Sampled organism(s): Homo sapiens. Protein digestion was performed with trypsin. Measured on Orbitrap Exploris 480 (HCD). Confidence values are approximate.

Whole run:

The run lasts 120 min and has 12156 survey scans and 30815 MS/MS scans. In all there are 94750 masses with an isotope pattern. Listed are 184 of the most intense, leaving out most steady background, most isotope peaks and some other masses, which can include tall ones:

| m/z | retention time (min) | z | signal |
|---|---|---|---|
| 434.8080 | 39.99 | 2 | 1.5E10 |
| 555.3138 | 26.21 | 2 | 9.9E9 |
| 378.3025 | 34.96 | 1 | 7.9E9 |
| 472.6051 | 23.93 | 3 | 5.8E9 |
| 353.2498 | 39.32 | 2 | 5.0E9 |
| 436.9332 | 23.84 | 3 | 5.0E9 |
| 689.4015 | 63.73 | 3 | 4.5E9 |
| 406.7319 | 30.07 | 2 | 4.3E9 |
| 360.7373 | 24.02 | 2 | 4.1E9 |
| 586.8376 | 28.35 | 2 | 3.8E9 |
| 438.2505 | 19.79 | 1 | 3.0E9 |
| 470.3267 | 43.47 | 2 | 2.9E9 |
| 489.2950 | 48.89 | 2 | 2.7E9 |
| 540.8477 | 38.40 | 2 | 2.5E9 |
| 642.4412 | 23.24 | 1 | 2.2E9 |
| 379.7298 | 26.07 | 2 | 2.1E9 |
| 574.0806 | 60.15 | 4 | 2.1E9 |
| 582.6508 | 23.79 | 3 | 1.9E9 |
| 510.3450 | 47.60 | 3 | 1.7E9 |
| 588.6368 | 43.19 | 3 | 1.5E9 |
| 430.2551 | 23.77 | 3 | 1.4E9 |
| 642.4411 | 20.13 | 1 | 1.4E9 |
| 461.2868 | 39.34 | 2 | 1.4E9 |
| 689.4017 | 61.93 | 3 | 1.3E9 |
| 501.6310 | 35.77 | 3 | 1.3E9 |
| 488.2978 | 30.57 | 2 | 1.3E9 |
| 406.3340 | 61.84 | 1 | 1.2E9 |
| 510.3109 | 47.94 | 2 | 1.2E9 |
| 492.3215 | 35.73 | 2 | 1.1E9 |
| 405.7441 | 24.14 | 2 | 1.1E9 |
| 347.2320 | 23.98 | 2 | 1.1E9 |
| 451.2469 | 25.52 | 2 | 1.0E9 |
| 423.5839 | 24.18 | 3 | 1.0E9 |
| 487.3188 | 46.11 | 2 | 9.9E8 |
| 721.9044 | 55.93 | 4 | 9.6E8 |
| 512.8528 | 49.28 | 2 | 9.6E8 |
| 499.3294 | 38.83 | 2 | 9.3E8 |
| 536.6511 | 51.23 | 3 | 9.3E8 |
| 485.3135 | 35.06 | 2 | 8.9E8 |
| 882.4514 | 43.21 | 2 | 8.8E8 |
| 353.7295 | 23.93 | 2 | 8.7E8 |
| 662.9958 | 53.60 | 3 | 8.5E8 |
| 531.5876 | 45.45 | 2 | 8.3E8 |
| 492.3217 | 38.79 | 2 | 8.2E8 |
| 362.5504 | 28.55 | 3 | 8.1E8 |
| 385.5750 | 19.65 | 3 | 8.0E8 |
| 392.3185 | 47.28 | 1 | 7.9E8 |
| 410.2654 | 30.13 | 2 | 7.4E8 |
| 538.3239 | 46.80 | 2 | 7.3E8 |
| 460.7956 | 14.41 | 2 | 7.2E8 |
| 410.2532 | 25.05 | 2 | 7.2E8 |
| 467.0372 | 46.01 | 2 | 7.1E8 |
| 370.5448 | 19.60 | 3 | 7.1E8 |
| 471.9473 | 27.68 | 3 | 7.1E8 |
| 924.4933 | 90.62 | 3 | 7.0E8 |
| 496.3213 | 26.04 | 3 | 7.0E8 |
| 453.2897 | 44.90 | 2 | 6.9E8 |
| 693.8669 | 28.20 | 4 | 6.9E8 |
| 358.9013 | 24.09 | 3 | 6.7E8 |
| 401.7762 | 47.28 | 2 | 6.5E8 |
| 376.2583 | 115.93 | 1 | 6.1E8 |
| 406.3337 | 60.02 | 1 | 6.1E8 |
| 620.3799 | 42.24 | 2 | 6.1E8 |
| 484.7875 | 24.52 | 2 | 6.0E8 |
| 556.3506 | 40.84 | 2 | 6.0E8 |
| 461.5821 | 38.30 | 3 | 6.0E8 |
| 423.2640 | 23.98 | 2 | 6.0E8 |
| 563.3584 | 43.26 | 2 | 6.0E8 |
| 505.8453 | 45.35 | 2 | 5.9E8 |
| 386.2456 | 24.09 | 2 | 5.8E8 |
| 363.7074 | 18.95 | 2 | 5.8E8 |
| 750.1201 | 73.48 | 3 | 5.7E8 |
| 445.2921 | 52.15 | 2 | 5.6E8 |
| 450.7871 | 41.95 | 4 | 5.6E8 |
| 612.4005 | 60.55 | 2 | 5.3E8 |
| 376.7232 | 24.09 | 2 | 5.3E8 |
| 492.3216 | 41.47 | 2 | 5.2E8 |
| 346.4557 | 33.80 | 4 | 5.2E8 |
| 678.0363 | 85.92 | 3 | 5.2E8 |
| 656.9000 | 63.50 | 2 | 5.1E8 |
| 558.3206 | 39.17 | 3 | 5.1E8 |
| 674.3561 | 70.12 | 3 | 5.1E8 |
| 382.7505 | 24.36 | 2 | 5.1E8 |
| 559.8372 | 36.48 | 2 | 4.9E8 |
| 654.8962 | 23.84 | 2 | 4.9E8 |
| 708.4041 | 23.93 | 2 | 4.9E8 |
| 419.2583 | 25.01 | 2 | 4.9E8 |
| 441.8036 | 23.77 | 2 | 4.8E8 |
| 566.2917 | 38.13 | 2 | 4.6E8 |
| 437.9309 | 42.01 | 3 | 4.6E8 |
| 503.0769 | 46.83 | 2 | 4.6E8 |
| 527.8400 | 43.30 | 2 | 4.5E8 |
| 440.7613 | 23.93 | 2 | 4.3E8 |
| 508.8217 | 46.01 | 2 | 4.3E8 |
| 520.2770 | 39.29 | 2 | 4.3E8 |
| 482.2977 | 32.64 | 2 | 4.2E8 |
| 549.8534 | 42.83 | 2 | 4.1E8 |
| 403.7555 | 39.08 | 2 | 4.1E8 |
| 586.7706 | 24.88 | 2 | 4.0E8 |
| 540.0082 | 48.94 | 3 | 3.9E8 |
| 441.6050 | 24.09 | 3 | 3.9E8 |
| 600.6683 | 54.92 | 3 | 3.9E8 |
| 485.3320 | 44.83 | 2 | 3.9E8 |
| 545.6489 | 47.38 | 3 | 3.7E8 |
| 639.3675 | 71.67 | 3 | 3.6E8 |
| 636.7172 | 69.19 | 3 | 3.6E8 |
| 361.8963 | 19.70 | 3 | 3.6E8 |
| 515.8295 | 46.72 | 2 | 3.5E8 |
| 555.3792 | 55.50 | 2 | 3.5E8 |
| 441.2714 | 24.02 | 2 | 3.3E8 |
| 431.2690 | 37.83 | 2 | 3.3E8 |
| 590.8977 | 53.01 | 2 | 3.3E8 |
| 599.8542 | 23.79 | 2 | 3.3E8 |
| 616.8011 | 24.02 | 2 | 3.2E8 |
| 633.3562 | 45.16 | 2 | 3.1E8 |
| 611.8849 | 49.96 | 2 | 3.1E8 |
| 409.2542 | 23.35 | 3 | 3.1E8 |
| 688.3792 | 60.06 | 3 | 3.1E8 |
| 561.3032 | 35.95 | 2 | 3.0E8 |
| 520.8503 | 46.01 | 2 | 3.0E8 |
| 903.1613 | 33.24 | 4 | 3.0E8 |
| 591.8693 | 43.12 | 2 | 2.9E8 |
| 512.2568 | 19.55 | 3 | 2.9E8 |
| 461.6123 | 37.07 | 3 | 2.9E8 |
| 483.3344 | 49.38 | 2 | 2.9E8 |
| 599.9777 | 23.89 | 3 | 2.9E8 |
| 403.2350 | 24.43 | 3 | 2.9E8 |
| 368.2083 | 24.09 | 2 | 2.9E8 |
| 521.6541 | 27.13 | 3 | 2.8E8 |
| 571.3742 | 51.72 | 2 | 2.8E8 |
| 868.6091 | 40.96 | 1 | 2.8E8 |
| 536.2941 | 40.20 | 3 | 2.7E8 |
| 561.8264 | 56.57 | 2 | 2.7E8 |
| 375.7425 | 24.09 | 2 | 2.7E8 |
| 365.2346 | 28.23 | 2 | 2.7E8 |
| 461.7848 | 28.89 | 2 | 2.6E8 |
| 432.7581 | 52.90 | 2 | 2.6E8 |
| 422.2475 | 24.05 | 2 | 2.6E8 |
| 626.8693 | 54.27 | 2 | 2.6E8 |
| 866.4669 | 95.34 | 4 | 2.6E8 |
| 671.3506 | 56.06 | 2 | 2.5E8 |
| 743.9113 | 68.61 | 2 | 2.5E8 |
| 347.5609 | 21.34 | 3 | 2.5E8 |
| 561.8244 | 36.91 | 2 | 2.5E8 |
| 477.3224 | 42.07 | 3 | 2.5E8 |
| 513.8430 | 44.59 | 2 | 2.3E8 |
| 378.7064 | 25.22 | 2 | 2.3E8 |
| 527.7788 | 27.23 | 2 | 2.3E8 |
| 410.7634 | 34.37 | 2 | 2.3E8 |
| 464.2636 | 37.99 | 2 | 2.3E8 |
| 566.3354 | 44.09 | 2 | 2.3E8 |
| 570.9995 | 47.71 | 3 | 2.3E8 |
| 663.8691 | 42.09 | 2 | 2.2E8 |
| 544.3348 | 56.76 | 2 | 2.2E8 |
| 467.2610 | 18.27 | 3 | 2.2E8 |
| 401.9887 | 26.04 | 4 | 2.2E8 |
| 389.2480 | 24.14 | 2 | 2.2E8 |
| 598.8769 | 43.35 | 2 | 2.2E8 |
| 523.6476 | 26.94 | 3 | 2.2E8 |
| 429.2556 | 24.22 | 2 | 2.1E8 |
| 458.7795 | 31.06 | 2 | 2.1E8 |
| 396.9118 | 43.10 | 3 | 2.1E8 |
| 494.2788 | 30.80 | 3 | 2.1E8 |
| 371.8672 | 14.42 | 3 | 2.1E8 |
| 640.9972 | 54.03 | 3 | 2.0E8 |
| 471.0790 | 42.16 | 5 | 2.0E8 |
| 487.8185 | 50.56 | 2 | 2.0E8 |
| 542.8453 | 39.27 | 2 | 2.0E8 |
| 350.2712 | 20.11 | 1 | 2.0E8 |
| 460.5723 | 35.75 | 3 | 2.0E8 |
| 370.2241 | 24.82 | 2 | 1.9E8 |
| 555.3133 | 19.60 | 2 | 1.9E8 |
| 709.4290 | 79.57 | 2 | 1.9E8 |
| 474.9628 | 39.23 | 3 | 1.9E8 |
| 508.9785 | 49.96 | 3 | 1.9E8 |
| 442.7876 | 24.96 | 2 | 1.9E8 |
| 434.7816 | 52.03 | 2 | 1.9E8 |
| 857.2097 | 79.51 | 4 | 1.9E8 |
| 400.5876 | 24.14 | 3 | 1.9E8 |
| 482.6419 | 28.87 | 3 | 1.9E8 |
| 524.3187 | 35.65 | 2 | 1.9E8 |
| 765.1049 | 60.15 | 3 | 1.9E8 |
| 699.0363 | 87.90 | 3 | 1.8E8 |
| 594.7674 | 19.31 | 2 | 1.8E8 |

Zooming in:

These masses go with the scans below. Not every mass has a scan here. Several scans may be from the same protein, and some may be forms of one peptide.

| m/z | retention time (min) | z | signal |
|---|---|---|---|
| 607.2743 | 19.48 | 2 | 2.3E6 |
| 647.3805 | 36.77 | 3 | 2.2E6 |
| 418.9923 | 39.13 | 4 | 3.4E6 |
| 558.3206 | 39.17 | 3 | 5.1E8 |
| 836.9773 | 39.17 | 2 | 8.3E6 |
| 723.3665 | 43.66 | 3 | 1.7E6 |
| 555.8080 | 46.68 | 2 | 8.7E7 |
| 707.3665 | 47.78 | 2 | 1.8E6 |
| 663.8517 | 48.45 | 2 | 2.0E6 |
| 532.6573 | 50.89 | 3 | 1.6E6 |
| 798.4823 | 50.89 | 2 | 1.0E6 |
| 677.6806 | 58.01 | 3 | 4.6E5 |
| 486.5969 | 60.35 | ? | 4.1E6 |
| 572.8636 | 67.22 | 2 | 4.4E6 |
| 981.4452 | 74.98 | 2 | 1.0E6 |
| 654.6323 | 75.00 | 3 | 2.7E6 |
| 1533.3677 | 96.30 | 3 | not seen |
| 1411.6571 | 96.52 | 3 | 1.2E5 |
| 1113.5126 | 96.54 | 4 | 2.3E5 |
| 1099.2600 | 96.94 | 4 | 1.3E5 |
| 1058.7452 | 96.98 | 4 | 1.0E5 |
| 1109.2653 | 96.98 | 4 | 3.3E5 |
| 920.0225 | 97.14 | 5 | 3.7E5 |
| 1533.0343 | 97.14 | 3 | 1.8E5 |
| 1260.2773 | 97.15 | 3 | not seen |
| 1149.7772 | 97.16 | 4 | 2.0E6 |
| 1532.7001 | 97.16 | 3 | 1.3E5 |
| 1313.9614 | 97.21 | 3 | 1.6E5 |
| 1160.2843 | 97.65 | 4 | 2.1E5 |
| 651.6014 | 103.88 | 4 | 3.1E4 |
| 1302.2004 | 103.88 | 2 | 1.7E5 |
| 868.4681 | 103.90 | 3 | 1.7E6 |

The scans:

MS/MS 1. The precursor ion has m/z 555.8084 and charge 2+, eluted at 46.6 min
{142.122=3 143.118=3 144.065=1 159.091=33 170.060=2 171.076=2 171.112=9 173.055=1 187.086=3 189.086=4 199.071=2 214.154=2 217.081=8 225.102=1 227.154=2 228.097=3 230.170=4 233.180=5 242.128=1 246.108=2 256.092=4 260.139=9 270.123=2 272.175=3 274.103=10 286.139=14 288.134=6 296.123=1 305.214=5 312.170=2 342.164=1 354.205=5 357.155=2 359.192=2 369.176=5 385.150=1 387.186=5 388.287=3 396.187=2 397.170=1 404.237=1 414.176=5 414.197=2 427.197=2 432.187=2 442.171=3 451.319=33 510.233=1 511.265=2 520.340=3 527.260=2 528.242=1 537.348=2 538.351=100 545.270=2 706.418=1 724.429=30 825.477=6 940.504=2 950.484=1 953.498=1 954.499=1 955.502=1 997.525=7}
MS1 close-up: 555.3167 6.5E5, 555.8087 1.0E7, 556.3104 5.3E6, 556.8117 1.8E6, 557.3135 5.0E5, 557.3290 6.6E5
Possible peptides:
#1 IGDTWSK(+304.21) (confidence 0.99)
From: Fibronectin (FN1, P02751)
Ions assigned:
y1: 451.319
y2: 538.351
y3: 724.429
y4: 825.477
y5: 940.504
y6: 997.525
b2: 171.112
b3: 286.139
b4: 387.186
y2-18: 520.340
y3-18: 706.418
y4-18(2+): 404.237
b4-18: 369.176
a2: 143.118
a4: 359.192
int(GD): 173.055
int(DT-28): 189.086
int(DT-18): 199.071
int(DT): 217.081
int(GDT-18): 256.092
int(TW-28): 260.139
int(TW-18): 270.123
int(GDT): 274.103
int(TW): 288.134
Imm-W: 159.091
intact tag: 305.214

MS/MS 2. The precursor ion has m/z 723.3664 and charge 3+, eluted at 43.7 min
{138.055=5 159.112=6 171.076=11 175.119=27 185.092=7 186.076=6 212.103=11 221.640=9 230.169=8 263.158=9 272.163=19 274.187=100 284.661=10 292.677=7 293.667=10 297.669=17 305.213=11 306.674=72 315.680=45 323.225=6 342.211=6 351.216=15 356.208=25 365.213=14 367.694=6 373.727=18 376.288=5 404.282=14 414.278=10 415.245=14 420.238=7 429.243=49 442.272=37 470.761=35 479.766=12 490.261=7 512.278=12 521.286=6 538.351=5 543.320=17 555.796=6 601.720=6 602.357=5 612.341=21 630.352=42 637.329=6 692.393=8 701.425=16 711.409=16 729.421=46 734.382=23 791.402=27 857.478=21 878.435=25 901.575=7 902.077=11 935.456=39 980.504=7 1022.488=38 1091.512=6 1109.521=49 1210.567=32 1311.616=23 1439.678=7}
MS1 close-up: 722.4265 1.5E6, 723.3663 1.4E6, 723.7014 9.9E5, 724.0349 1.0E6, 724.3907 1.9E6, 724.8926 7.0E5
Possible peptides:
#1 (+304.21)-HTSVQTTSSGSGPFTDVR (confidence 0.99)
From: Fibronectin (FN1, P02751)
Ions assigned:
y1: 175.119
y2: 274.187
y4: 490.261
y5: 637.329
y6: 734.382
y6(2+): 367.694
y7: 791.402
y8: 878.435
y9: 935.456
y10: 1022.488
y11: 1109.521
y12: 1210.567
y13: 1311.616
y14: 1439.678
b1: 442.272
b1(2+): 221.640
b2: 543.320
b2(2+): 272.163
b3: 630.352
b3(2+): 315.680
b4: 729.421
b4(2+): 365.213
b5: 857.478
b5(2+): 429.243
b6(2+): 479.766
y11-18: 1091.512
b2-18(2+): 263.158
b3-18: 612.341
b3-18(2+): 306.674
b4-18: 711.409
b4-18(2+): 356.208
b5-18(2+): 420.238
b6-18(2+): 470.761
b7-18(2+): 521.286
a1: 414.278
a3: 602.357
a4: 701.425
intact tag: 305.213

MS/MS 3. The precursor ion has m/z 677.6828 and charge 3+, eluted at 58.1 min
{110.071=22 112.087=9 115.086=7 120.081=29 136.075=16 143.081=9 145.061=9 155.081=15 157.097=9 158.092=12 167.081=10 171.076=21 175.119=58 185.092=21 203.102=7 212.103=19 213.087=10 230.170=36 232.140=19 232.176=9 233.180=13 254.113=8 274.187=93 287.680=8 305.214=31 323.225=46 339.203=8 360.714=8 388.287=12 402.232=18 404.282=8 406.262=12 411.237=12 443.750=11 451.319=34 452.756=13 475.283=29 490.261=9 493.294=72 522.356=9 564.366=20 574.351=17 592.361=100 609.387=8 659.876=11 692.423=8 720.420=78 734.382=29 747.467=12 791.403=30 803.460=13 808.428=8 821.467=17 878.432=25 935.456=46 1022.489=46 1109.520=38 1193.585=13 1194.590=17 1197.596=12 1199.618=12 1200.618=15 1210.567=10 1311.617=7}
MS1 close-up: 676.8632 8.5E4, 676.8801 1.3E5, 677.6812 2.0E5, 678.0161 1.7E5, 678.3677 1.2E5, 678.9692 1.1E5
Relative to scan 2, this peptide measures about 137.05 Da lighter. The peaks in common include that scan's y6, y7, y8, y9, y10, y11, y12 and y13. Moved by the same mass: scan 2's b2 to 406.262 (b1 here), b3 to 493.294 (b2 here), b4 to 592.361 (b3 here), b5 to 720.420 (b4 here).
Possible peptides:
#1 (+304.21)-TSVQTTSSGSGPFTDVR (confidence 0.99)
From: Fibronectin (FN1, P02751)
Ions assigned:
y1: 175.119
y2: 274.187
y4: 490.261
y6: 734.382
y7: 791.403
y8: 878.432
y9: 935.456
y10: 1022.489
y11: 1109.520
y12: 1210.567
y13: 1311.617
b1: 406.262
b2: 493.294
b3: 592.361
b4: 720.420
b5: 821.467
y1-17: 158.092
b2-18: 475.283
b3-18: 574.351
b5-18: 803.460
a3: 564.366
a4: 692.423
int(SG): 145.061
int(GP): 155.081
int(TT-18): 185.092
int(TT): 203.102
Imm-R-17: 112.087
Imm-F: 120.081
intact tag: 305.214

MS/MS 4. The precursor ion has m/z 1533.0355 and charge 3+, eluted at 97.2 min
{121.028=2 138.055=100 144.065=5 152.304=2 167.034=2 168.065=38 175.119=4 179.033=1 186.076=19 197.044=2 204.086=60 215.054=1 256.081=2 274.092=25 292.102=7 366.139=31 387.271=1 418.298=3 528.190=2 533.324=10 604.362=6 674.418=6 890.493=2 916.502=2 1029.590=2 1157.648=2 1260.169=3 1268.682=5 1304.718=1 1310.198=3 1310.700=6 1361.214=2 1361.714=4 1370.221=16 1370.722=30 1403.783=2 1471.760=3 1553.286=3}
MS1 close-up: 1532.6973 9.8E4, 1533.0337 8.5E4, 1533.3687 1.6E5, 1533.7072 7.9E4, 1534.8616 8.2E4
Possible peptides:
#1 (+304.21)-LDAPTNLQFVNETDSTVLVR plus an N-glycan near 2061 Da; its composition is open (confidence 0.90)
From: Fibronectin (FN1, P02751)
Ions assigned:
y1: 175.119
y3: 387.271
y6: 674.418
y8: 890.493
b1: 418.298
b2: 533.324
b3: 604.362
b6: 916.502
b7: 1029.590
b8: 1157.648
b9: 1304.718
b10: 1403.783
y12-18: 1361.714
oxonium HexNAc fragment: 138.055
oxonium HexNAc fragment: 144.065
oxonium HexNAc-2H2O: 168.065
oxonium HexNAc-H2O: 186.076
oxonium HexNAc: 204.086
oxonium HexHexNAc: 366.139
oxonium Hex2HexNAc: 528.190
Y0(2+): 1268.682
Y1(2+): 1370.221
Y2(2+): 1471.760
Y1(2+) 13C: 1370.722

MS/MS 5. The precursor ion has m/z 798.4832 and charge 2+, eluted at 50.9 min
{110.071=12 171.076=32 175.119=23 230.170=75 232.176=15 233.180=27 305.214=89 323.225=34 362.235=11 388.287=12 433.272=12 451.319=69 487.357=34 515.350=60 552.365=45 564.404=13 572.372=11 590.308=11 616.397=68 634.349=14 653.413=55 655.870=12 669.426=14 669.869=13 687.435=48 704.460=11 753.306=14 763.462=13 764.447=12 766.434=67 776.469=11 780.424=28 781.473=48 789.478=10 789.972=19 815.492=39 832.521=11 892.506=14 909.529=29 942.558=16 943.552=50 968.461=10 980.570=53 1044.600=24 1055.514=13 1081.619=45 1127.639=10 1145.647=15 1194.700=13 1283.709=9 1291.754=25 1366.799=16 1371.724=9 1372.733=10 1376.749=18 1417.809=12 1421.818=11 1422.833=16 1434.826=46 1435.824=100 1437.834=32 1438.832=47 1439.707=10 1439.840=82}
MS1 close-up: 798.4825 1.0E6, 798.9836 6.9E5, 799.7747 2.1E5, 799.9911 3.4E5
Possible peptides:
#1 (+304.21)-PLTAQQTTK(+304.21) (confidence 0.99)
From: Fibronectin (FN1, P02751)
Ions assigned:
y1: 451.319
y2: 552.365
y3: 653.413
y4: 781.473
y5: 909.529
y6: 980.570
y7: 1081.619
y8: 1194.700
b2: 515.350
b3: 616.397
b4: 687.435
b5: 815.492
b6: 943.552
b7: 1044.600
b8: 1145.647
y4-18: 763.462
y4-17: 764.447
y5-17: 892.506
b4-18: 669.426
b8-18: 1127.639
a2: 487.357
precursor-18(2+): 789.478
precursor-17(2+): 789.972
intact tag: 305.214

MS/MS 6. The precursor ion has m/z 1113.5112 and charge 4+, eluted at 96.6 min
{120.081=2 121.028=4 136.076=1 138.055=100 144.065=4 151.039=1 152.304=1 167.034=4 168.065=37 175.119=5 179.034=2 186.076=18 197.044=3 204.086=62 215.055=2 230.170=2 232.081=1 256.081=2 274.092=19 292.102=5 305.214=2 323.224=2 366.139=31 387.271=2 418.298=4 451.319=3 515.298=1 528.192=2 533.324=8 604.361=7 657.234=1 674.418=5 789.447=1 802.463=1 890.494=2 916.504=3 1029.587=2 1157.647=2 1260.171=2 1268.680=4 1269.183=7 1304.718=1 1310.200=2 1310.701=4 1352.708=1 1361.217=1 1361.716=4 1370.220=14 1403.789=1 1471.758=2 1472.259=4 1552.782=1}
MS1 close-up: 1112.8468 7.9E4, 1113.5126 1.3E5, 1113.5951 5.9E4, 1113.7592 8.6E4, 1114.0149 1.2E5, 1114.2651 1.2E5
Possible peptides:
#1 (+304.21)-LDAPTNLQFVN(+1913.68)ETDSTVLVR via the M+1 peak (confidence 0.90)
From: Fibronectin (FN1, P02751)
Ions assigned:
y1: 175.119
y3: 387.271
y6: 674.418
y7: 789.447
y8: 890.494
b1: 418.298
b2: 533.324
b3: 604.361
b5: 802.463
b6: 916.504
b7: 1029.587
b8: 1157.647
b9: 1304.718
b10: 1403.789
oxonium HexNAc fragment: 138.055
oxonium HexNAc fragment: 144.065
oxonium HexNAc-2H2O: 168.065
oxonium HexNAc-H2O: 186.076
oxonium HexNAc: 204.086
oxonium NeuAc-H2O: 274.092
oxonium NeuAc: 292.102
oxonium HexHexNAc: 366.139
oxonium Hex2HexNAc: 528.192
oxonium HexHexNAcNeuAc: 657.234
Y0(2+): 1268.680
Y1(2+): 1370.220
Y2(2+): 1471.758
Y3(2+): 1552.782
Imm-F: 120.081
intact tag: 305.214
Y0(2+) 13C: 1269.183
Y2(2+) 13C: 1472.259

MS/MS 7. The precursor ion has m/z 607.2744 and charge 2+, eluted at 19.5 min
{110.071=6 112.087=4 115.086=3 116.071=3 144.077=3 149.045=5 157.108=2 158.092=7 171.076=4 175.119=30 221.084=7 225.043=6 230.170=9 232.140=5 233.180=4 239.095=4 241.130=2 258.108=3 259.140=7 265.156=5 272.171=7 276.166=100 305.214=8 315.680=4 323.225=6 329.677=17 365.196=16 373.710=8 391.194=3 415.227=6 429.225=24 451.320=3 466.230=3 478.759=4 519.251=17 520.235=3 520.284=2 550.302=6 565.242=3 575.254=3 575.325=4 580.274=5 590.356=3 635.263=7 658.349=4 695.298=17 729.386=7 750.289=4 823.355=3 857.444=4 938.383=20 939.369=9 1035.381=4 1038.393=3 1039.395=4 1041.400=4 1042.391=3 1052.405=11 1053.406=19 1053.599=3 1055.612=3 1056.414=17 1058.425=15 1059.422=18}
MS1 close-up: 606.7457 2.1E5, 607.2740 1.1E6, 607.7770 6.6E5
Possible peptides:
#1 (+304.21)-C(+57.02)N(+0.98)DQDTR (confidence 0.95)
From: Fibronectin (FN1, P02751)
Ions assigned:
y1: 175.119
y2: 276.166
y3: 391.194
y4: 519.251
b2: 580.274
b3: 695.298
b4: 823.355
b5: 938.383
y1-18: 157.108
y1-17: 158.092
y2-17: 259.140
Imm-R-17: 112.087
intact tag: 305.214

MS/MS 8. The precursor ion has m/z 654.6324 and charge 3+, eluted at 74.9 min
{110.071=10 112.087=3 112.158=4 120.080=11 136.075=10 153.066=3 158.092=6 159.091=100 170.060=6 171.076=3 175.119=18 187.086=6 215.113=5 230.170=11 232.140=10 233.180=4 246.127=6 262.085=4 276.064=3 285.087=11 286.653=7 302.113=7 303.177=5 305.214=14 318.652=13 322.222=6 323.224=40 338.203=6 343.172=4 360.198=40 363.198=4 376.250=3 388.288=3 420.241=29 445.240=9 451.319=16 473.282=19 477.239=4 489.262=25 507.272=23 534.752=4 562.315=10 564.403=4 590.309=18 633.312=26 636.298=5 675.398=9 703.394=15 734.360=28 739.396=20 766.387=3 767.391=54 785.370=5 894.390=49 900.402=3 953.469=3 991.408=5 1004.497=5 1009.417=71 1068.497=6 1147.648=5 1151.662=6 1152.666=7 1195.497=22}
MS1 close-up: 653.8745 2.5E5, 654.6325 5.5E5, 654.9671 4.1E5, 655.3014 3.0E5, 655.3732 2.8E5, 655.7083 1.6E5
Possible peptides:
#1 (+304.21)-DSM(+15.99)IWDC(+57.02)TC(+57.02)IGAGR (confidence 0.99)
From: Fibronectin (FN1, P02751)
Ions assigned:
y1: 175.119
y2: 232.140
y3: 303.177
y4: 360.198
y5: 473.282
y6: 633.312
y7: 734.360
y8: 894.390
y9: 1009.417
y10: 1195.497
b1: 420.241
b2: 507.272
b4: 767.391
b5: 953.469
b6: 1068.497
y1-17: 158.092
y2-17: 215.113
y4-17: 343.172
y9-18: 991.408
b2-18: 489.262
b3-64: 590.309
b3-18: 636.298
b4-64: 703.394
b6-64: 1004.497
a4: 739.396
int(C(+57.02)T): 262.085
int(DC(+57.02)): 276.064
int(WD): 302.113
Imm-R-17: 112.087
Imm-W: 159.091
intact tag: 305.214

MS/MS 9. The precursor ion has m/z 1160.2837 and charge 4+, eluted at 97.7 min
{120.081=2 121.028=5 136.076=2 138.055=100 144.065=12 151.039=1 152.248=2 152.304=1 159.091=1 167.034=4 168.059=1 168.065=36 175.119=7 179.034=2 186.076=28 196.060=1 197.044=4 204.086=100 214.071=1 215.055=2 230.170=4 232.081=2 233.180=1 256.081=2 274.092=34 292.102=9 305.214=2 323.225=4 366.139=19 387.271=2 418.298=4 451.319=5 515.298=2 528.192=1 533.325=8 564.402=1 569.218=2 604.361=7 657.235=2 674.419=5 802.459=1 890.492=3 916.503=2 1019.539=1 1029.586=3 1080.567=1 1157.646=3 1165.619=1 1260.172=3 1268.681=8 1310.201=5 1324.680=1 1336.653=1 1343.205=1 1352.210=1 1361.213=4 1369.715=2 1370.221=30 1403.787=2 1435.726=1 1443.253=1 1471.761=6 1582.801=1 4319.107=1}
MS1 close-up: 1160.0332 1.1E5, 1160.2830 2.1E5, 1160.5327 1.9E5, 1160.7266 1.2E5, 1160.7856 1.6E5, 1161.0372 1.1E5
Possible peptides:
#1 (+304.21)-LDAPTNLQFVN(+2100.76)ETDSTVLVR via the M+1 peak (confidence 0.90)
From: Fibronectin (FN1, P02751)
Ions assigned:
y1: 175.119
y3: 387.271
y6: 674.419
y8: 890.492
y9: 1019.539
b1: 418.298
b2: 533.325
b3: 604.361
b5: 802.459
b6: 916.503
b7: 1029.586
b8: 1157.646
b10: 1403.787
oxonium HexNAc fragment: 138.055
oxonium HexNAc fragment: 144.065
oxonium HexNAc-2H2O: 168.065
oxonium HexNAc-H2O: 186.076
oxonium HexNAc: 204.086
oxonium NeuAc-H2O: 274.092
oxonium NeuAc: 292.102
oxonium HexHexNAc: 366.139
oxonium Hex2HexNAc: 528.192
oxonium HexHexNAcNeuAc: 657.235
Y0(2+): 1268.681
Y1(2+): 1370.221
Y1+Fuc(2+): 1443.253
Y2(2+): 1471.761
Imm-F: 120.081
intact tag: 305.214

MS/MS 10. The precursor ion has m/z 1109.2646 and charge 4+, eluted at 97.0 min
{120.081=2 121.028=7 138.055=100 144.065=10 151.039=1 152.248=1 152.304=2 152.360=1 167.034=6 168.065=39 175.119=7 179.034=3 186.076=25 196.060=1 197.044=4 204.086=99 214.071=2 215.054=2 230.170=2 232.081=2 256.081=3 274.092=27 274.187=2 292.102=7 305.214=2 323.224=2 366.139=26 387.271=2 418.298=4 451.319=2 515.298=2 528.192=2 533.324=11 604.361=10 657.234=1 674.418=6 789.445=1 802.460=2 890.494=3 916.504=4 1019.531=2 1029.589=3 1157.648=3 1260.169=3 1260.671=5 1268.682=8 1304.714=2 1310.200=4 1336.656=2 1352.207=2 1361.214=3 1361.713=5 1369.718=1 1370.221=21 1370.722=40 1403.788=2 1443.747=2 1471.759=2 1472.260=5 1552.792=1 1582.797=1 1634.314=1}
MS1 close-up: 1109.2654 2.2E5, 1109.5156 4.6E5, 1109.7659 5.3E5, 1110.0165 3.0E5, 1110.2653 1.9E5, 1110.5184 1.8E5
Possible peptides:
#1 (+304.21)-LDAPTNLQFVNETDSTVLVR with an N-glycan of about 1898 Da, composition not settled (confidence 0.90)
From: Fibronectin (FN1, P02751)
Ions assigned:
y1: 175.119
y2: 274.187
y3: 387.271
y6: 674.418
y7: 789.445
y8: 890.494
y9: 1019.531
b1: 418.298
b2: 533.324
b3: 604.361
b5: 802.460
b6: 916.504
b7: 1029.589
b8: 1157.648
b9: 1304.714
b10: 1403.788
y12-18: 1361.713
oxonium HexNAc fragment: 138.055
oxonium HexNAc fragment: 144.065
oxonium HexNAc-2H2O: 168.065
oxonium HexNAc-H2O: 186.076
oxonium HexNAc: 204.086
oxonium NeuAc-H2O: 274.092
oxonium NeuAc: 292.102
oxonium HexHexNAc: 366.139
oxonium Hex2HexNAc: 528.192
oxonium HexHexNAcNeuAc: 657.234
Y0(2+): 1268.682
Y1(2+): 1370.221
Y2(2+): 1471.759
Y3(2+): 1552.792
Imm-F: 120.081
intact tag: 305.214
Y1(2+) 13C: 1370.722
Y2(2+) 13C: 1472.260

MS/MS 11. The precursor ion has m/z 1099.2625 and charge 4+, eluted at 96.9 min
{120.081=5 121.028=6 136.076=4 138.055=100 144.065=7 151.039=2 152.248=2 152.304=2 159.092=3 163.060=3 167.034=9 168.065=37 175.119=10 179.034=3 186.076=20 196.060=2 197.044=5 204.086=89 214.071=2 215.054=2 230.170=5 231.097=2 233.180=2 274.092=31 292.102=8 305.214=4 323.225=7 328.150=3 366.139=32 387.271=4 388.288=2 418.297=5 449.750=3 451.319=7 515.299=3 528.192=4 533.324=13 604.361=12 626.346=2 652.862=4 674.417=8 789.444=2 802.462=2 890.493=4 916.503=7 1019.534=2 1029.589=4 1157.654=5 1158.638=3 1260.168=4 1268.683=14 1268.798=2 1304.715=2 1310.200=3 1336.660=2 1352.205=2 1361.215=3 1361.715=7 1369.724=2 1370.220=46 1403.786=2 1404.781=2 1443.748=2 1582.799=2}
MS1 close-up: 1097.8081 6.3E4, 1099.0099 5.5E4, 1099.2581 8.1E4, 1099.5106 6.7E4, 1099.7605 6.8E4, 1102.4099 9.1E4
Possible peptides:
#1 (+304.21)-LDAPTNLQFVNETDSTVLVR carrying about 1858 Da of N-glycan of unsettled composition (confidence 0.90)
From: Fibronectin (FN1, P02751)
Ions assigned:
y1: 175.119
y3: 387.271
y6: 674.417
y7: 789.444
y8: 890.493
y9: 1019.534
b1: 418.297
b2: 533.324
b3: 604.361
b5: 802.462
b6: 916.503
b7: 1029.589
b8: 1157.654
b9: 1304.715
b10: 1403.786
y12-18: 1361.715
oxonium HexNAc fragment: 138.055
oxonium HexNAc fragment: 144.065
oxonium HexNAc-2H2O: 168.065
oxonium HexNAc-H2O: 186.076
oxonium HexNAc: 204.086
oxonium HexHexNAc: 366.139
oxonium Hex2HexNAc: 528.192
Y0(2+): 1268.683
Y1(2+): 1370.220
int(ET): 231.097
Imm-F: 120.081
intact tag: 305.214
b10 13C: 1404.781

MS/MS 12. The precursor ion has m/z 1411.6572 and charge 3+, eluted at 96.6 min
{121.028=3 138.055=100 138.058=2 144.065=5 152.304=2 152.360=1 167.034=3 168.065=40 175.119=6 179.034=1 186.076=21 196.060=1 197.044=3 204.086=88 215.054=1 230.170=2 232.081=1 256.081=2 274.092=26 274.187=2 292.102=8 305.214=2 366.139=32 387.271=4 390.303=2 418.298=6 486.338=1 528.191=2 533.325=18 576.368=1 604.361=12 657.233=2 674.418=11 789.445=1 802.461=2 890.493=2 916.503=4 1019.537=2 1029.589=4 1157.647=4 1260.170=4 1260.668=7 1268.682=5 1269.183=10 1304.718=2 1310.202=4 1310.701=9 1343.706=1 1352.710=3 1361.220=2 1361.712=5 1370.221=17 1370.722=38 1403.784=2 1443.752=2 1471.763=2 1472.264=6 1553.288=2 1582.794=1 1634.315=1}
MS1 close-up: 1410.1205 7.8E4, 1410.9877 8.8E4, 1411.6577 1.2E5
Possible peptides:
#1 (+304.21)-LDAPTNLQFVNETDSTVLVR carrying about 1696 Da of N-glycan of unsettled composition, taking the precursor as the M+1 isotope peak (confidence 0.90)
From: Fibronectin (FN1, P02751)
Ions assigned:
y1: 175.119
y2: 274.187
y3: 387.271
y4: 486.338
y6: 674.418
y7: 789.445
y8: 890.493
y9: 1019.537
b1: 418.298
b2: 533.325
b3: 604.361
b5: 802.461
b6: 916.503
b7: 1029.589
b8: 1157.647
b9: 1304.718
b10: 1403.784
y12-18: 1361.712
a1: 390.303
a3: 576.368
oxonium HexNAc fragment: 138.055
oxonium HexNAc fragment: 144.065
oxonium HexNAc-2H2O: 168.065
oxonium HexNAc-H2O: 186.076
oxonium HexNAc: 204.086
oxonium HexHexNAc: 366.139
oxonium Hex2HexNAc: 528.191
Y0(2+): 1268.682
Y1(2+): 1370.221
Y2(2+): 1471.763
intact tag: 305.214
Y0(2+) 13C: 1269.183
Y1(2+) 13C: 1370.722
Y2(2+) 13C: 1472.264

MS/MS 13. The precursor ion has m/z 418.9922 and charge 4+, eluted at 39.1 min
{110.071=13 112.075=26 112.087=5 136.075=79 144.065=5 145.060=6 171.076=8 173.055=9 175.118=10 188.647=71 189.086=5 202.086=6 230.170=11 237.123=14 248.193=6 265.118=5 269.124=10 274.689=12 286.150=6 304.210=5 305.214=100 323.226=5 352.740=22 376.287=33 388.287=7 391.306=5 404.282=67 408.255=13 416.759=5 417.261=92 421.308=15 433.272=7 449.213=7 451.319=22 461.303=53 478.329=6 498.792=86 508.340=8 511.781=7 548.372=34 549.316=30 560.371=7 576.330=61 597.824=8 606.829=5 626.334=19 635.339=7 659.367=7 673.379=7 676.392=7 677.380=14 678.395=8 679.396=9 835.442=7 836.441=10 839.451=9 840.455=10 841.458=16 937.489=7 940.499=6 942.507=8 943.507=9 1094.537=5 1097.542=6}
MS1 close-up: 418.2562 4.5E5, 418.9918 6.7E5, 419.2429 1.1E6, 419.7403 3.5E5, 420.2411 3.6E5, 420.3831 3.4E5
Possible peptides:
#1 (+304.21)-VGDTYERPK(+304.21) (confidence 0.99)
From: Fibronectin (FN1, P02751)
Ions assigned:
y1: 451.319
y2: 548.372
y2(2+): 274.689
y3(2+): 352.740
y4(2+): 417.261
y5(2+): 498.792
y6(2+): 549.316
y7(2+): 606.829
y8(2+): 635.339
b1: 404.282
b2: 461.303
b3: 576.330
b4: 677.380
y4-18(2+): 408.255
y7-18(2+): 597.824
y8-18(2+): 626.334
b4-18: 659.367
a1: 376.287
int(GD-28): 145.060
int(GD): 173.055
int(TY-28): 237.123
int(TY): 265.118
int(ER): 286.150
int(YER): 449.213
Imm-R-17: 112.087
Imm-Y: 136.075
intact tag: 305.214

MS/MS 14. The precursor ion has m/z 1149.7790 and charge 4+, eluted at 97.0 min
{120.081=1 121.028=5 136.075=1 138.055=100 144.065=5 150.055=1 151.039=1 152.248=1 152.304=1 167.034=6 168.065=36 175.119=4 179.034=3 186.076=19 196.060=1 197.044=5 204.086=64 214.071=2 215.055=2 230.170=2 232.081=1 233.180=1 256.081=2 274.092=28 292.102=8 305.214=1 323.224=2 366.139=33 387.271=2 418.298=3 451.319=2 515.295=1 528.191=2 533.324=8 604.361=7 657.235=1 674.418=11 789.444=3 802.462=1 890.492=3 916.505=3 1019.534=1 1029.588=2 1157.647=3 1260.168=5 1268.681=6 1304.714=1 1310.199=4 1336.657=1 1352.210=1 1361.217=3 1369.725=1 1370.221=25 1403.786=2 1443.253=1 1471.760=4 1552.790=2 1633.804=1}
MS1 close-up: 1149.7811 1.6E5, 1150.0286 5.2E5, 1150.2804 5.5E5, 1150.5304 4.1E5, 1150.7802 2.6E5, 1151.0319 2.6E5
Possible peptides:
#1 (+304.21)-LDAPTNLQFVN(+2059.73)ETDSTVLVR (confidence 0.90)
From: Fibronectin (FN1, P02751)
Ions assigned:
y1: 175.119
y3: 387.271
y6: 674.418
y7: 789.444
y8: 890.492
y9: 1019.534
b1: 418.298
b2: 533.324
b3: 604.361
b5: 802.462
b6: 916.505
b7: 1029.588
b8: 1157.647
b9: 1304.714
b10: 1403.786
oxonium HexNAc fragment: 138.055
oxonium HexNAc fragment: 144.065
oxonium HexNAc-2H2O: 168.065
oxonium HexNAc-H2O: 186.076
oxonium HexNAc: 204.086
oxonium NeuAc-H2O: 274.092
oxonium NeuAc: 292.102
oxonium HexHexNAc: 366.139
oxonium Hex2HexNAc: 528.191
oxonium HexHexNAcNeuAc: 657.235
Y0(2+): 1268.681
Y1(2+): 1370.221
Y1+Fuc(2+): 1443.253
Y2(2+): 1471.760
Y3(2+): 1552.790
Y4(2+): 1633.804
Imm-F: 120.081
intact tag: 305.214

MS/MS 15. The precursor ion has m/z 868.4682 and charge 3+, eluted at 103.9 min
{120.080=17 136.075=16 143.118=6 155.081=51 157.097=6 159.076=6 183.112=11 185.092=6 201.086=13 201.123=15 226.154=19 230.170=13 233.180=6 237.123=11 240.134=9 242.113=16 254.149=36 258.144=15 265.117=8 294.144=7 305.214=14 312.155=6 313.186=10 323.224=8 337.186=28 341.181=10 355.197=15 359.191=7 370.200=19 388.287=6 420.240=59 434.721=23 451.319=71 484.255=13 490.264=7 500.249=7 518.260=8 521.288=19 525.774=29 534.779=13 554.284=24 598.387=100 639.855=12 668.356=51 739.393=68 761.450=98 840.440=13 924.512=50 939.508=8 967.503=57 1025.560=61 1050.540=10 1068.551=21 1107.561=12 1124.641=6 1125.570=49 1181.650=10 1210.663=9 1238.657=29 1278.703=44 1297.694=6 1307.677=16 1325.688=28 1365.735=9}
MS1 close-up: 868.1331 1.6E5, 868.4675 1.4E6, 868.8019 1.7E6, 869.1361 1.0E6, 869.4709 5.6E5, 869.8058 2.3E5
Possible peptides:
#1 (+304.21)-N(+0.98)TFAEVTGLSPGVTYYFK(+304.21) (confidence 0.99)
From: Fibronectin (FN1, P02751)
Ions assigned:
y1: 451.319
y2: 598.387
y3: 761.450
y4: 924.512
y5: 1025.560
y7: 1181.650
y8: 1278.703
y8(2+): 639.855
y9: 1365.735
b1: 420.240
b2: 521.288
b3: 668.356
b4: 739.393
b6: 967.503
b7: 1068.551
b8: 1125.570
b9: 1238.657
b10: 1325.688
b7-18: 1050.540
b8-18: 1107.561
b10-18: 1307.677
a6: 939.508
a9: 1210.663
a10: 1297.694
int(PG): 155.081
int(GV): 157.097
int(TG): 159.076
int(VT-18): 183.112
int(SP): 185.092
int(AE): 201.086
int(VT): 201.123
int(TY-28): 237.123
int(VTG-18): 240.134
int(SPG): 242.113
int(PGV): 254.149
int(VTG): 258.144
int(TY): 265.117
int(SPGV): 341.181
int(GLSP): 355.197
int(TGLS): 359.191
int(PGVTY): 518.260
Imm-F: 120.080
Imm-Y: 136.075
intact tag: 305.214

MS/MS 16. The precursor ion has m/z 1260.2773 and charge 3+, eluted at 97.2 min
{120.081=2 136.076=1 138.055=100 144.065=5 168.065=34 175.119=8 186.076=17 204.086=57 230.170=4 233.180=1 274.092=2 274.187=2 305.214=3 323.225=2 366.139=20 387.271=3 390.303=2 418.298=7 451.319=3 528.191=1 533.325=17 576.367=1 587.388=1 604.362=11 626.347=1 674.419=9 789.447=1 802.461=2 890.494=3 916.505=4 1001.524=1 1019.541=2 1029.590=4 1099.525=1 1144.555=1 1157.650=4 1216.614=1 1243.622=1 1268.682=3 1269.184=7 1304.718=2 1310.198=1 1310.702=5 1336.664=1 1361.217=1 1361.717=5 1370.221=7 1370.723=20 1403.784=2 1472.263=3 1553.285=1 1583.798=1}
Possible peptides:
#1 (+304.21)-LDAPTNLQFVNETDSTVLVR carrying about 1241 Da of N-glycan of unsettled composition, taking the precursor as the M+1 isotope peak (confidence 0.90)
From: Fibronectin (FN1, P02751)
Ions assigned:
y1: 175.119
y2: 274.187
y3: 387.271
y5: 587.388
y6: 674.419
y7: 789.447
y8: 890.494
y9: 1019.541
b1: 418.298
b2: 533.325
b3: 604.362
b5: 802.461
b6: 916.505
b7: 1029.590
b8: 1157.650
b9: 1304.718
b10: 1403.784
y9-18: 1001.524
a1: 390.303
a3: 576.367
oxonium HexNAc fragment: 138.055
oxonium HexNAc fragment: 144.065
oxonium HexNAc-2H2O: 168.065
oxonium HexNAc-H2O: 186.076
oxonium HexNAc: 204.086
oxonium HexHexNAc: 366.139
oxonium Hex2HexNAc: 528.191
Y0(2+): 1268.682
Y1(2+): 1370.221
Imm-F: 120.081
intact tag: 305.214
Y0(2+) 13C: 1269.184
Y1(2+) 13C: 1370.723

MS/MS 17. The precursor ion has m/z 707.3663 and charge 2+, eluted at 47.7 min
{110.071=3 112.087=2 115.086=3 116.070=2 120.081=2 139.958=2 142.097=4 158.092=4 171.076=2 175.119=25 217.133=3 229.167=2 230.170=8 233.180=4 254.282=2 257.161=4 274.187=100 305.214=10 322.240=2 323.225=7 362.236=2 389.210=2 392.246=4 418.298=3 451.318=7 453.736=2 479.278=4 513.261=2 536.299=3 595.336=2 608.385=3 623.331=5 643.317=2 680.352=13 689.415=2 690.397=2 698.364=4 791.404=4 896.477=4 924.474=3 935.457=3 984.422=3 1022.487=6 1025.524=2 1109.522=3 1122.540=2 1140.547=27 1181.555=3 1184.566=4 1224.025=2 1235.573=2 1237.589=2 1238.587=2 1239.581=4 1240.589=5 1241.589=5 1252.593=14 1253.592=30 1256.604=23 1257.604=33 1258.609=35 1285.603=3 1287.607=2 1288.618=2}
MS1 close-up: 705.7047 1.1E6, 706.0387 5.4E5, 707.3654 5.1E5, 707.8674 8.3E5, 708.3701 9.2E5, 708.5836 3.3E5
Against scan 3, the neutral mass is about 617.31 Da lighter. Recurring here: scan 3's y1, y2, y7, y9 and y10.
Possible peptides:
#1 (+304.21)-SSGSGPFTDVR (confidence 0.99)
From: Fibronectin (FN1, P02751)
Ions assigned:
y1: 175.119
y2: 274.187
y3: 389.210
y7: 791.404
y9: 935.457
y10: 1022.487
b1: 392.246
b2: 479.278
b3: 536.299
b4: 623.331
b5: 680.352
b7: 924.474
b8: 1025.524
b9: 1140.547
y1-17: 158.092
y2-17: 257.161
b9-18: 1122.540
a4: 595.336
a7: 896.477
precursor-18(2+): 698.364
Imm-R-17: 112.087
Imm-F: 120.081
intact tag: 305.214

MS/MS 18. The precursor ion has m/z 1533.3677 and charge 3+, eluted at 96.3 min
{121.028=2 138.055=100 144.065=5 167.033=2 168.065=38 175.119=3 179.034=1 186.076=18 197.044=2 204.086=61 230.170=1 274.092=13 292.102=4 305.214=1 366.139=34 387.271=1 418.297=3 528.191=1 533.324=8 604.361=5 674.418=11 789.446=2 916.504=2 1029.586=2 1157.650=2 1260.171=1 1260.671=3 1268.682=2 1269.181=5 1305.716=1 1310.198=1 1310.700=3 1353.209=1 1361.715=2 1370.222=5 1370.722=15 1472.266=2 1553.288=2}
Possible peptides:
#1 (+304.21)-LDAPTNLQFVNETDSTVLVR with an N-glycan of about 2061 Da, composition not settled, taking the precursor as the M+1 isotope peak (confidence 0.90)
From: Fibronectin (FN1, P02751)
Ions assigned:
y1: 175.119
y3: 387.271
y6: 674.418
y7: 789.446
b1: 418.297
b2: 533.324
b3: 604.361
b6: 916.504
b7: 1029.586
b8: 1157.650
y12-18: 1361.715
oxonium HexNAc fragment: 138.055
oxonium HexNAc fragment: 144.065
oxonium HexNAc-2H2O: 168.065
oxonium HexNAc-H2O: 186.076
oxonium HexNAc: 204.086
oxonium HexHexNAc: 366.139
oxonium Hex2HexNAc: 528.191
Y0(2+): 1268.682
Y1(2+): 1370.222
intact tag: 305.214
Y0(2+) 13C: 1269.181
Y1(2+) 13C: 1370.722

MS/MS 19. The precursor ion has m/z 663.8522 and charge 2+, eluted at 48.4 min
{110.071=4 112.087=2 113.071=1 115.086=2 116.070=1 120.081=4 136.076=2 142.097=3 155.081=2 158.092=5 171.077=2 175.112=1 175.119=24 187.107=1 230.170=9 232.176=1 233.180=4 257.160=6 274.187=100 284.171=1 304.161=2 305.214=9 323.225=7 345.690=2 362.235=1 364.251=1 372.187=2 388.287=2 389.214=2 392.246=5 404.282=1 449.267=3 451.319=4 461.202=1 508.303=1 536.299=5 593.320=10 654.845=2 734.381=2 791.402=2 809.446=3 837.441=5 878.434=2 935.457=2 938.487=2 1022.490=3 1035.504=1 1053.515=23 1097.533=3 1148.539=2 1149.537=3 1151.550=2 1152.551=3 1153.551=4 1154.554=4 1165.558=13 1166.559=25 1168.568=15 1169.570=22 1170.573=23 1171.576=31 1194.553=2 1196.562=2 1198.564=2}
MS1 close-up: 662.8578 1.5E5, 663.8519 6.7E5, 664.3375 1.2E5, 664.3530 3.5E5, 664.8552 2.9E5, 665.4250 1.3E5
Compared with scan 17, the neutral mass is about 87.03 Da lighter. The peaks in common include that scan's b1, y1, y2, y3, y7 and y9. Moved by the same mass: scan 17's b3 to 449.267 (b2 here), b4 to 536.299 (b3 here), b5 to 593.320 (b4 here), b7 to 837.441 (b6 here), b8 to 938.487 (b7 here).
Possible peptides:
#1 (+304.21)-SGSGPFTDVR (confidence 0.99)
From: Fibronectin (FN1, P02751)
Ions assigned:
y1: 175.119
y2: 274.187
y3: 389.214
y6: 734.381
y7: 791.402
y8: 878.434
y9: 935.457
b1: 392.246
b2: 449.267
b3: 536.299
b4: 593.320
b6: 837.441
b7: 938.487
b8: 1053.515
y1-17: 158.092
y2-17: 257.160
y3-17: 372.187
b8-18: 1035.504
a1: 364.251
a3: 508.303
a6: 809.446
precursor-18(2+): 654.845
int(GP): 155.081
int(PFTD): 461.202
Imm-R-17: 112.087
Imm-F: 120.081
intact tag: 305.214

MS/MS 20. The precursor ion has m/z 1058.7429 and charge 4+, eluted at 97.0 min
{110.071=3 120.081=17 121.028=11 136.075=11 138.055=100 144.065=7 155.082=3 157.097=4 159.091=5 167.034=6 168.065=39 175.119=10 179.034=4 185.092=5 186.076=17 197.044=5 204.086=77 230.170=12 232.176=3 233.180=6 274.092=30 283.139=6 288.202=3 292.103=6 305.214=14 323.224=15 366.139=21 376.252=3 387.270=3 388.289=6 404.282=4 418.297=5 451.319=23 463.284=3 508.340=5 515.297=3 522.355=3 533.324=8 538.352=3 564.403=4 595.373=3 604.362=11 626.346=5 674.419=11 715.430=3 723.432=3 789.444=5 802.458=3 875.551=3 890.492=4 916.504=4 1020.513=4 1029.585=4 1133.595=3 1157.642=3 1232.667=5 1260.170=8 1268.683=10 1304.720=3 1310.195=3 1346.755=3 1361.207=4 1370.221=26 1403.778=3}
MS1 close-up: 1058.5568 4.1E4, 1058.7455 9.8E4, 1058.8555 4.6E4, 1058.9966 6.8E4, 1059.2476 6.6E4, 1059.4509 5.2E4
Possible peptides:
#1 (+304.21)-LDAPTNLQFVNETDSTVLVR, glycosylated (about 1696 Da of glycan, composition uncertain) (confidence 0.90)
From: Fibronectin (FN1, P02751)
Ions assigned:
y1: 175.119
y3: 387.270
y6: 674.419
y7: 789.444
y8: 890.492
b1: 418.297
b2: 533.324
b3: 604.362
b5: 802.458
b6: 916.504
b7: 1029.585
b8: 1157.642
b9: 1304.720
b10: 1403.778
oxonium HexNAc fragment: 138.055
oxonium HexNAc fragment: 144.065
oxonium HexNAc-2H2O: 168.065
oxonium HexNAc-H2O: 186.076
oxonium HexNAc: 204.086
oxonium HexHexNAc: 366.139
Y0(2+): 1268.683
Y1(2+): 1370.221
Imm-F: 120.081
intact tag: 305.214

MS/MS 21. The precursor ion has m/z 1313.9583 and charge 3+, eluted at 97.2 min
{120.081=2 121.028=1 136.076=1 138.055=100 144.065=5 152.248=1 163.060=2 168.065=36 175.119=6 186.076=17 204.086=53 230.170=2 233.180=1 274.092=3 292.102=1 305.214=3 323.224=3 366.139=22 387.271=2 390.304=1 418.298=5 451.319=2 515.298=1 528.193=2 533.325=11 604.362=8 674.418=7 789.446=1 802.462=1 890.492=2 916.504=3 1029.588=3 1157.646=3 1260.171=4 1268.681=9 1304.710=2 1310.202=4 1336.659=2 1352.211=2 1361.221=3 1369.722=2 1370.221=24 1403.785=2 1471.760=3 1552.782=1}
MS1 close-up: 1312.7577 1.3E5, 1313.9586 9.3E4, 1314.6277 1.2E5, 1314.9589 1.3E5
Possible peptides:
#1 (+304.21)-LDAPTNLQFVNETDSTVLVR, glycosylated (about 1404 Da of glycan, composition uncertain) (confidence 0.90)
From: Fibronectin (FN1, P02751)
Ions assigned:
y1: 175.119
y3: 387.271
y6: 674.418
y7: 789.446
y8: 890.492
b1: 418.298
b2: 533.325
b3: 604.362
b5: 802.462
b6: 916.504
b7: 1029.588
b8: 1157.646
b9: 1304.710
b10: 1403.785
a1: 390.304
oxonium HexNAc fragment: 138.055
oxonium HexNAc fragment: 144.065
oxonium HexNAc-2H2O: 168.065
oxonium HexNAc-H2O: 186.076
oxonium HexNAc: 204.086
oxonium HexHexNAc: 366.139
oxonium Hex2HexNAc: 528.193
Y0(2+): 1268.681
Y1(2+): 1370.221
Y2(2+): 1471.760
Y3(2+): 1552.782
Imm-F: 120.081
intact tag: 305.214

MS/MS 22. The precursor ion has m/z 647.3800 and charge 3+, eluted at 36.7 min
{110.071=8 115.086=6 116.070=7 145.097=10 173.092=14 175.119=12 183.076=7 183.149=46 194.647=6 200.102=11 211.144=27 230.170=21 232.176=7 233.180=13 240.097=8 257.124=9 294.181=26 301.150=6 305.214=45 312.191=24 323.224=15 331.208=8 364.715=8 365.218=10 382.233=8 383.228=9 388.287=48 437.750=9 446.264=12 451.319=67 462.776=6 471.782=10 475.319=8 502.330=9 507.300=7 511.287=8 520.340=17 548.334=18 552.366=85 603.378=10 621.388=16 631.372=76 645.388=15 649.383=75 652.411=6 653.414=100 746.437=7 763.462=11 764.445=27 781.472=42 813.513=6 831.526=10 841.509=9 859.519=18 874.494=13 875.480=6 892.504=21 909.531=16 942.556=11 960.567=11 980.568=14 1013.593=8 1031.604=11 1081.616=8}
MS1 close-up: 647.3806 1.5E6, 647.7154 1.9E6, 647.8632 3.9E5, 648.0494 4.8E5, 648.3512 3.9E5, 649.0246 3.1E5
Compared with scan 5, this peptide measures about 344.17 Da heavier. Shared peaks include that scan's y1, y2, y3, y4, y5, y6 and y7. Moved by the same mass: scan 5's b2 to 859.519 (b5 here), b3 to 960.567 (b6 here), b4 to 1031.604 (b7 here).
Possible peptides:
#1 ESK(+304.21)PLTAQQTTK(+304.21) (confidence 0.99)
From: Fibronectin (FN1, P02751)
Ions assigned:
y1: 451.319
y2: 552.366
y3: 653.414
y4: 781.472
y5: 909.531
y6: 980.568
y7: 1081.616
b3: 649.383
b4: 746.437
b5: 859.519
b6: 960.567
b7: 1031.604
y4-18: 763.462
y4-17: 764.445
y4-18(2+): 382.233
y5-17: 892.504
y5-18(2+): 446.264
b3-18: 631.372
b4-18(2+): 364.715
b5-18: 841.509
b6-18: 942.556
b6-18(2+): 471.782
b7-18: 1013.593
b7-18(2+): 507.300
a3: 621.388
a5: 831.526
int(TA-28): 145.097
int(TA): 173.092
int(PL-28): 183.149
int(AQ): 200.102
int(PL): 211.144
int(QQ): 257.124
int(PLT-18): 294.181
int(TAQ): 301.150
int(PLT): 312.191
int(PLTA): 383.228
int(SK(+304.21)-18): 502.330
int(PLTAQ): 511.287
int(SK(+304.21)): 520.340
intact tag: 305.214

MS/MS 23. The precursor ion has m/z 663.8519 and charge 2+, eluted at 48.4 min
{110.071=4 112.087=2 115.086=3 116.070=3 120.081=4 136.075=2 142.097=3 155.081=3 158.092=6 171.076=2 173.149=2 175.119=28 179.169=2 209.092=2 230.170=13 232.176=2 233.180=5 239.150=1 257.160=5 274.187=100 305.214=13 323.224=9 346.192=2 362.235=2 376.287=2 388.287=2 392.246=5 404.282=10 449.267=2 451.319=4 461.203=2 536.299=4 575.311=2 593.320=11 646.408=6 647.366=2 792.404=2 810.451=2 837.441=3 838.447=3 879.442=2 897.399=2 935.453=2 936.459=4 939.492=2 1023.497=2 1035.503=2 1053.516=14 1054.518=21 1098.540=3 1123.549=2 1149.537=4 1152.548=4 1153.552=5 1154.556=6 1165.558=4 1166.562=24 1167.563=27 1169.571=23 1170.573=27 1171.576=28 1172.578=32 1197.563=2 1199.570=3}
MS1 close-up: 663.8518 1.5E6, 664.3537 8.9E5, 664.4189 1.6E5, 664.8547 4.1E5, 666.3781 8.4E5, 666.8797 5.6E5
The same precursor as scan 19 and at about the same time. The peaks in common include that scan's b2, b3, b4, b6, b8, y1, y2 and y9.
Possible peptides:
#1 (+304.21)-SGSGPFTDVR (confidence 0.99)
From: Fibronectin (FN1, P02751)
Ions assigned:
y1: 175.119
y2: 274.187
y9: 935.453
b1: 392.246
b2: 449.267
b3: 536.299
b4: 593.320
b6: 837.441
b8: 1053.516
y1-17: 158.092
y2-17: 257.160
b4-18: 575.311
b8-18: 1035.503
int(PFTD): 461.203
Imm-R-17: 112.087
Imm-F: 120.081
intact tag: 305.214

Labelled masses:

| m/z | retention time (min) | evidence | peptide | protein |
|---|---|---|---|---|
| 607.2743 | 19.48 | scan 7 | (+304.21)-C(+57.02)N(+0.98)DQDTR | FN1 |
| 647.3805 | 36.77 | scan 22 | ESK(+304.21)PLTAQQTTK(+304.21) | FN1 |
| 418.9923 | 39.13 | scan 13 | (+304.21)-VGDTYERPK(+304.21) | FN1 |
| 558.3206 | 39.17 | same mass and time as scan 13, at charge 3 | (+304.21)-VGDTYERPK(+304.21) | FN1 |
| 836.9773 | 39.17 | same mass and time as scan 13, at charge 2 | (+304.21)-VGDTYERPK(+304.21) | FN1 |
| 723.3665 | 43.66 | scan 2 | (+304.21)-HTSVQTTSSGSGPFTDVR | FN1 |
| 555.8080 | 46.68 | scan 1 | IGDTWSK(+304.21) | FN1 |
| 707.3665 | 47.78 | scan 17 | (+304.21)-SSGSGPFTDVR | FN1 |
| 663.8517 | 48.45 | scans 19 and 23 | (+304.21)-SGSGPFTDVR | FN1 |
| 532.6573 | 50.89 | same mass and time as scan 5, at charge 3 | (+304.21)-PLTAQQTTK(+304.21) | FN1 |
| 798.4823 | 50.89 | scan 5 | (+304.21)-PLTAQQTTK(+304.21) | FN1 |
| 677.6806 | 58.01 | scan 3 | (+304.21)-TSVQTTSSGSGPFTDVR | FN1 |
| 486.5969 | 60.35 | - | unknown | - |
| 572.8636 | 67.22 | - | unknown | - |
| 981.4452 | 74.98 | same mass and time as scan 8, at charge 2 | (+304.21)-DSM(+15.99)IWDC(+57.02)TC(+57.02)IGAGR | FN1 |
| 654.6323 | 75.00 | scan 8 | (+304.21)-DSM(+15.99)IWDC(+57.02)TC(+57.02)IGAGR | FN1 |
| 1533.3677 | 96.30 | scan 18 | (+304.21)-LDAPTNLQFVNETDSTVLVR carrying about 2061 Da of N-glycan of unsettled composition, taking the precursor as the M+1 isotope peak | FN1 |
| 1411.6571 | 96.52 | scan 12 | (+304.21)-LDAPTNLQFVNETDSTVLVR carrying about 1696 Da of N-glycan of unsettled composition, taking the precursor as the M+1 isotope peak | FN1 |
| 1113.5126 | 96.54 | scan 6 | (+304.21)-LDAPTNLQFVN(+1913.68)ETDSTVLVR via the M+1 peak | FN1 |
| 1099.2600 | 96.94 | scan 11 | (+304.21)-LDAPTNLQFVNETDSTVLVR with an N-glycan of about 1858 Da, composition not settled | FN1 |
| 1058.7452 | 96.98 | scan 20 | (+304.21)-LDAPTNLQFVNETDSTVLVR carrying about 1696 Da of N-glycan of unsettled composition | FN1 |
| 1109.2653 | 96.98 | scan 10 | (+304.21)-LDAPTNLQFVNETDSTVLVR with an N-glycan of about 1898 Da, composition not settled | FN1 |
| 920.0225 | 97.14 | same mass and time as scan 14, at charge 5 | (+304.21)-LDAPTNLQFVN(+2059.73)ETDSTVLVR | FN1 |
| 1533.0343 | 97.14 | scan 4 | (+304.21)-LDAPTNLQFVNETDSTVLVR plus an N-glycan near 2061 Da; its composition is open | FN1 |
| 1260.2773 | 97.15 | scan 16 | (+304.21)-LDAPTNLQFVNETDSTVLVR with an N-glycan of about 1241 Da, composition not settled, taking the precursor as the M+1 isotope peak | FN1 |
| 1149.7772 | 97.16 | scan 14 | (+304.21)-LDAPTNLQFVN(+2059.73)ETDSTVLVR | FN1 |
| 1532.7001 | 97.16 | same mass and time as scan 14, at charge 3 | (+304.21)-LDAPTNLQFVN(+2059.73)ETDSTVLVR | FN1 |
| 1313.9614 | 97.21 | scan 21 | (+304.21)-LDAPTNLQFVNETDSTVLVR with an N-glycan of about 1404 Da, composition not settled | FN1 |
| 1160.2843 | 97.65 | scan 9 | (+304.21)-LDAPTNLQFVN(+2100.76)ETDSTVLVR via the M+1 peak | FN1 |
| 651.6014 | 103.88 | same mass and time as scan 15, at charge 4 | (+304.21)-N(+0.98)TFAEVTGLSPGVTYYFK(+304.21) | FN1 |
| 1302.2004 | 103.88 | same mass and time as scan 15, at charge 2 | (+304.21)-N(+0.98)TFAEVTGLSPGVTYYFK(+304.21) | FN1 |
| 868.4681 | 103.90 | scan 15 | (+304.21)-N(+0.98)TFAEVTGLSPGVTYYFK(+304.21) | FN1 |

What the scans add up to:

- Scans 1, 2, 3, 4, 5, 6, 7, 8, 9, 10, 11, 12, 13, 14, 15, 16, 17, 18, 19, 20, 21, 22 and 23: 12 peptides of Fibronectin (FN1, P02751). These scans cover residues 108-130, 231-237, 242-248, 273-290, 959-976 and 985-1016 of its 2477 residues.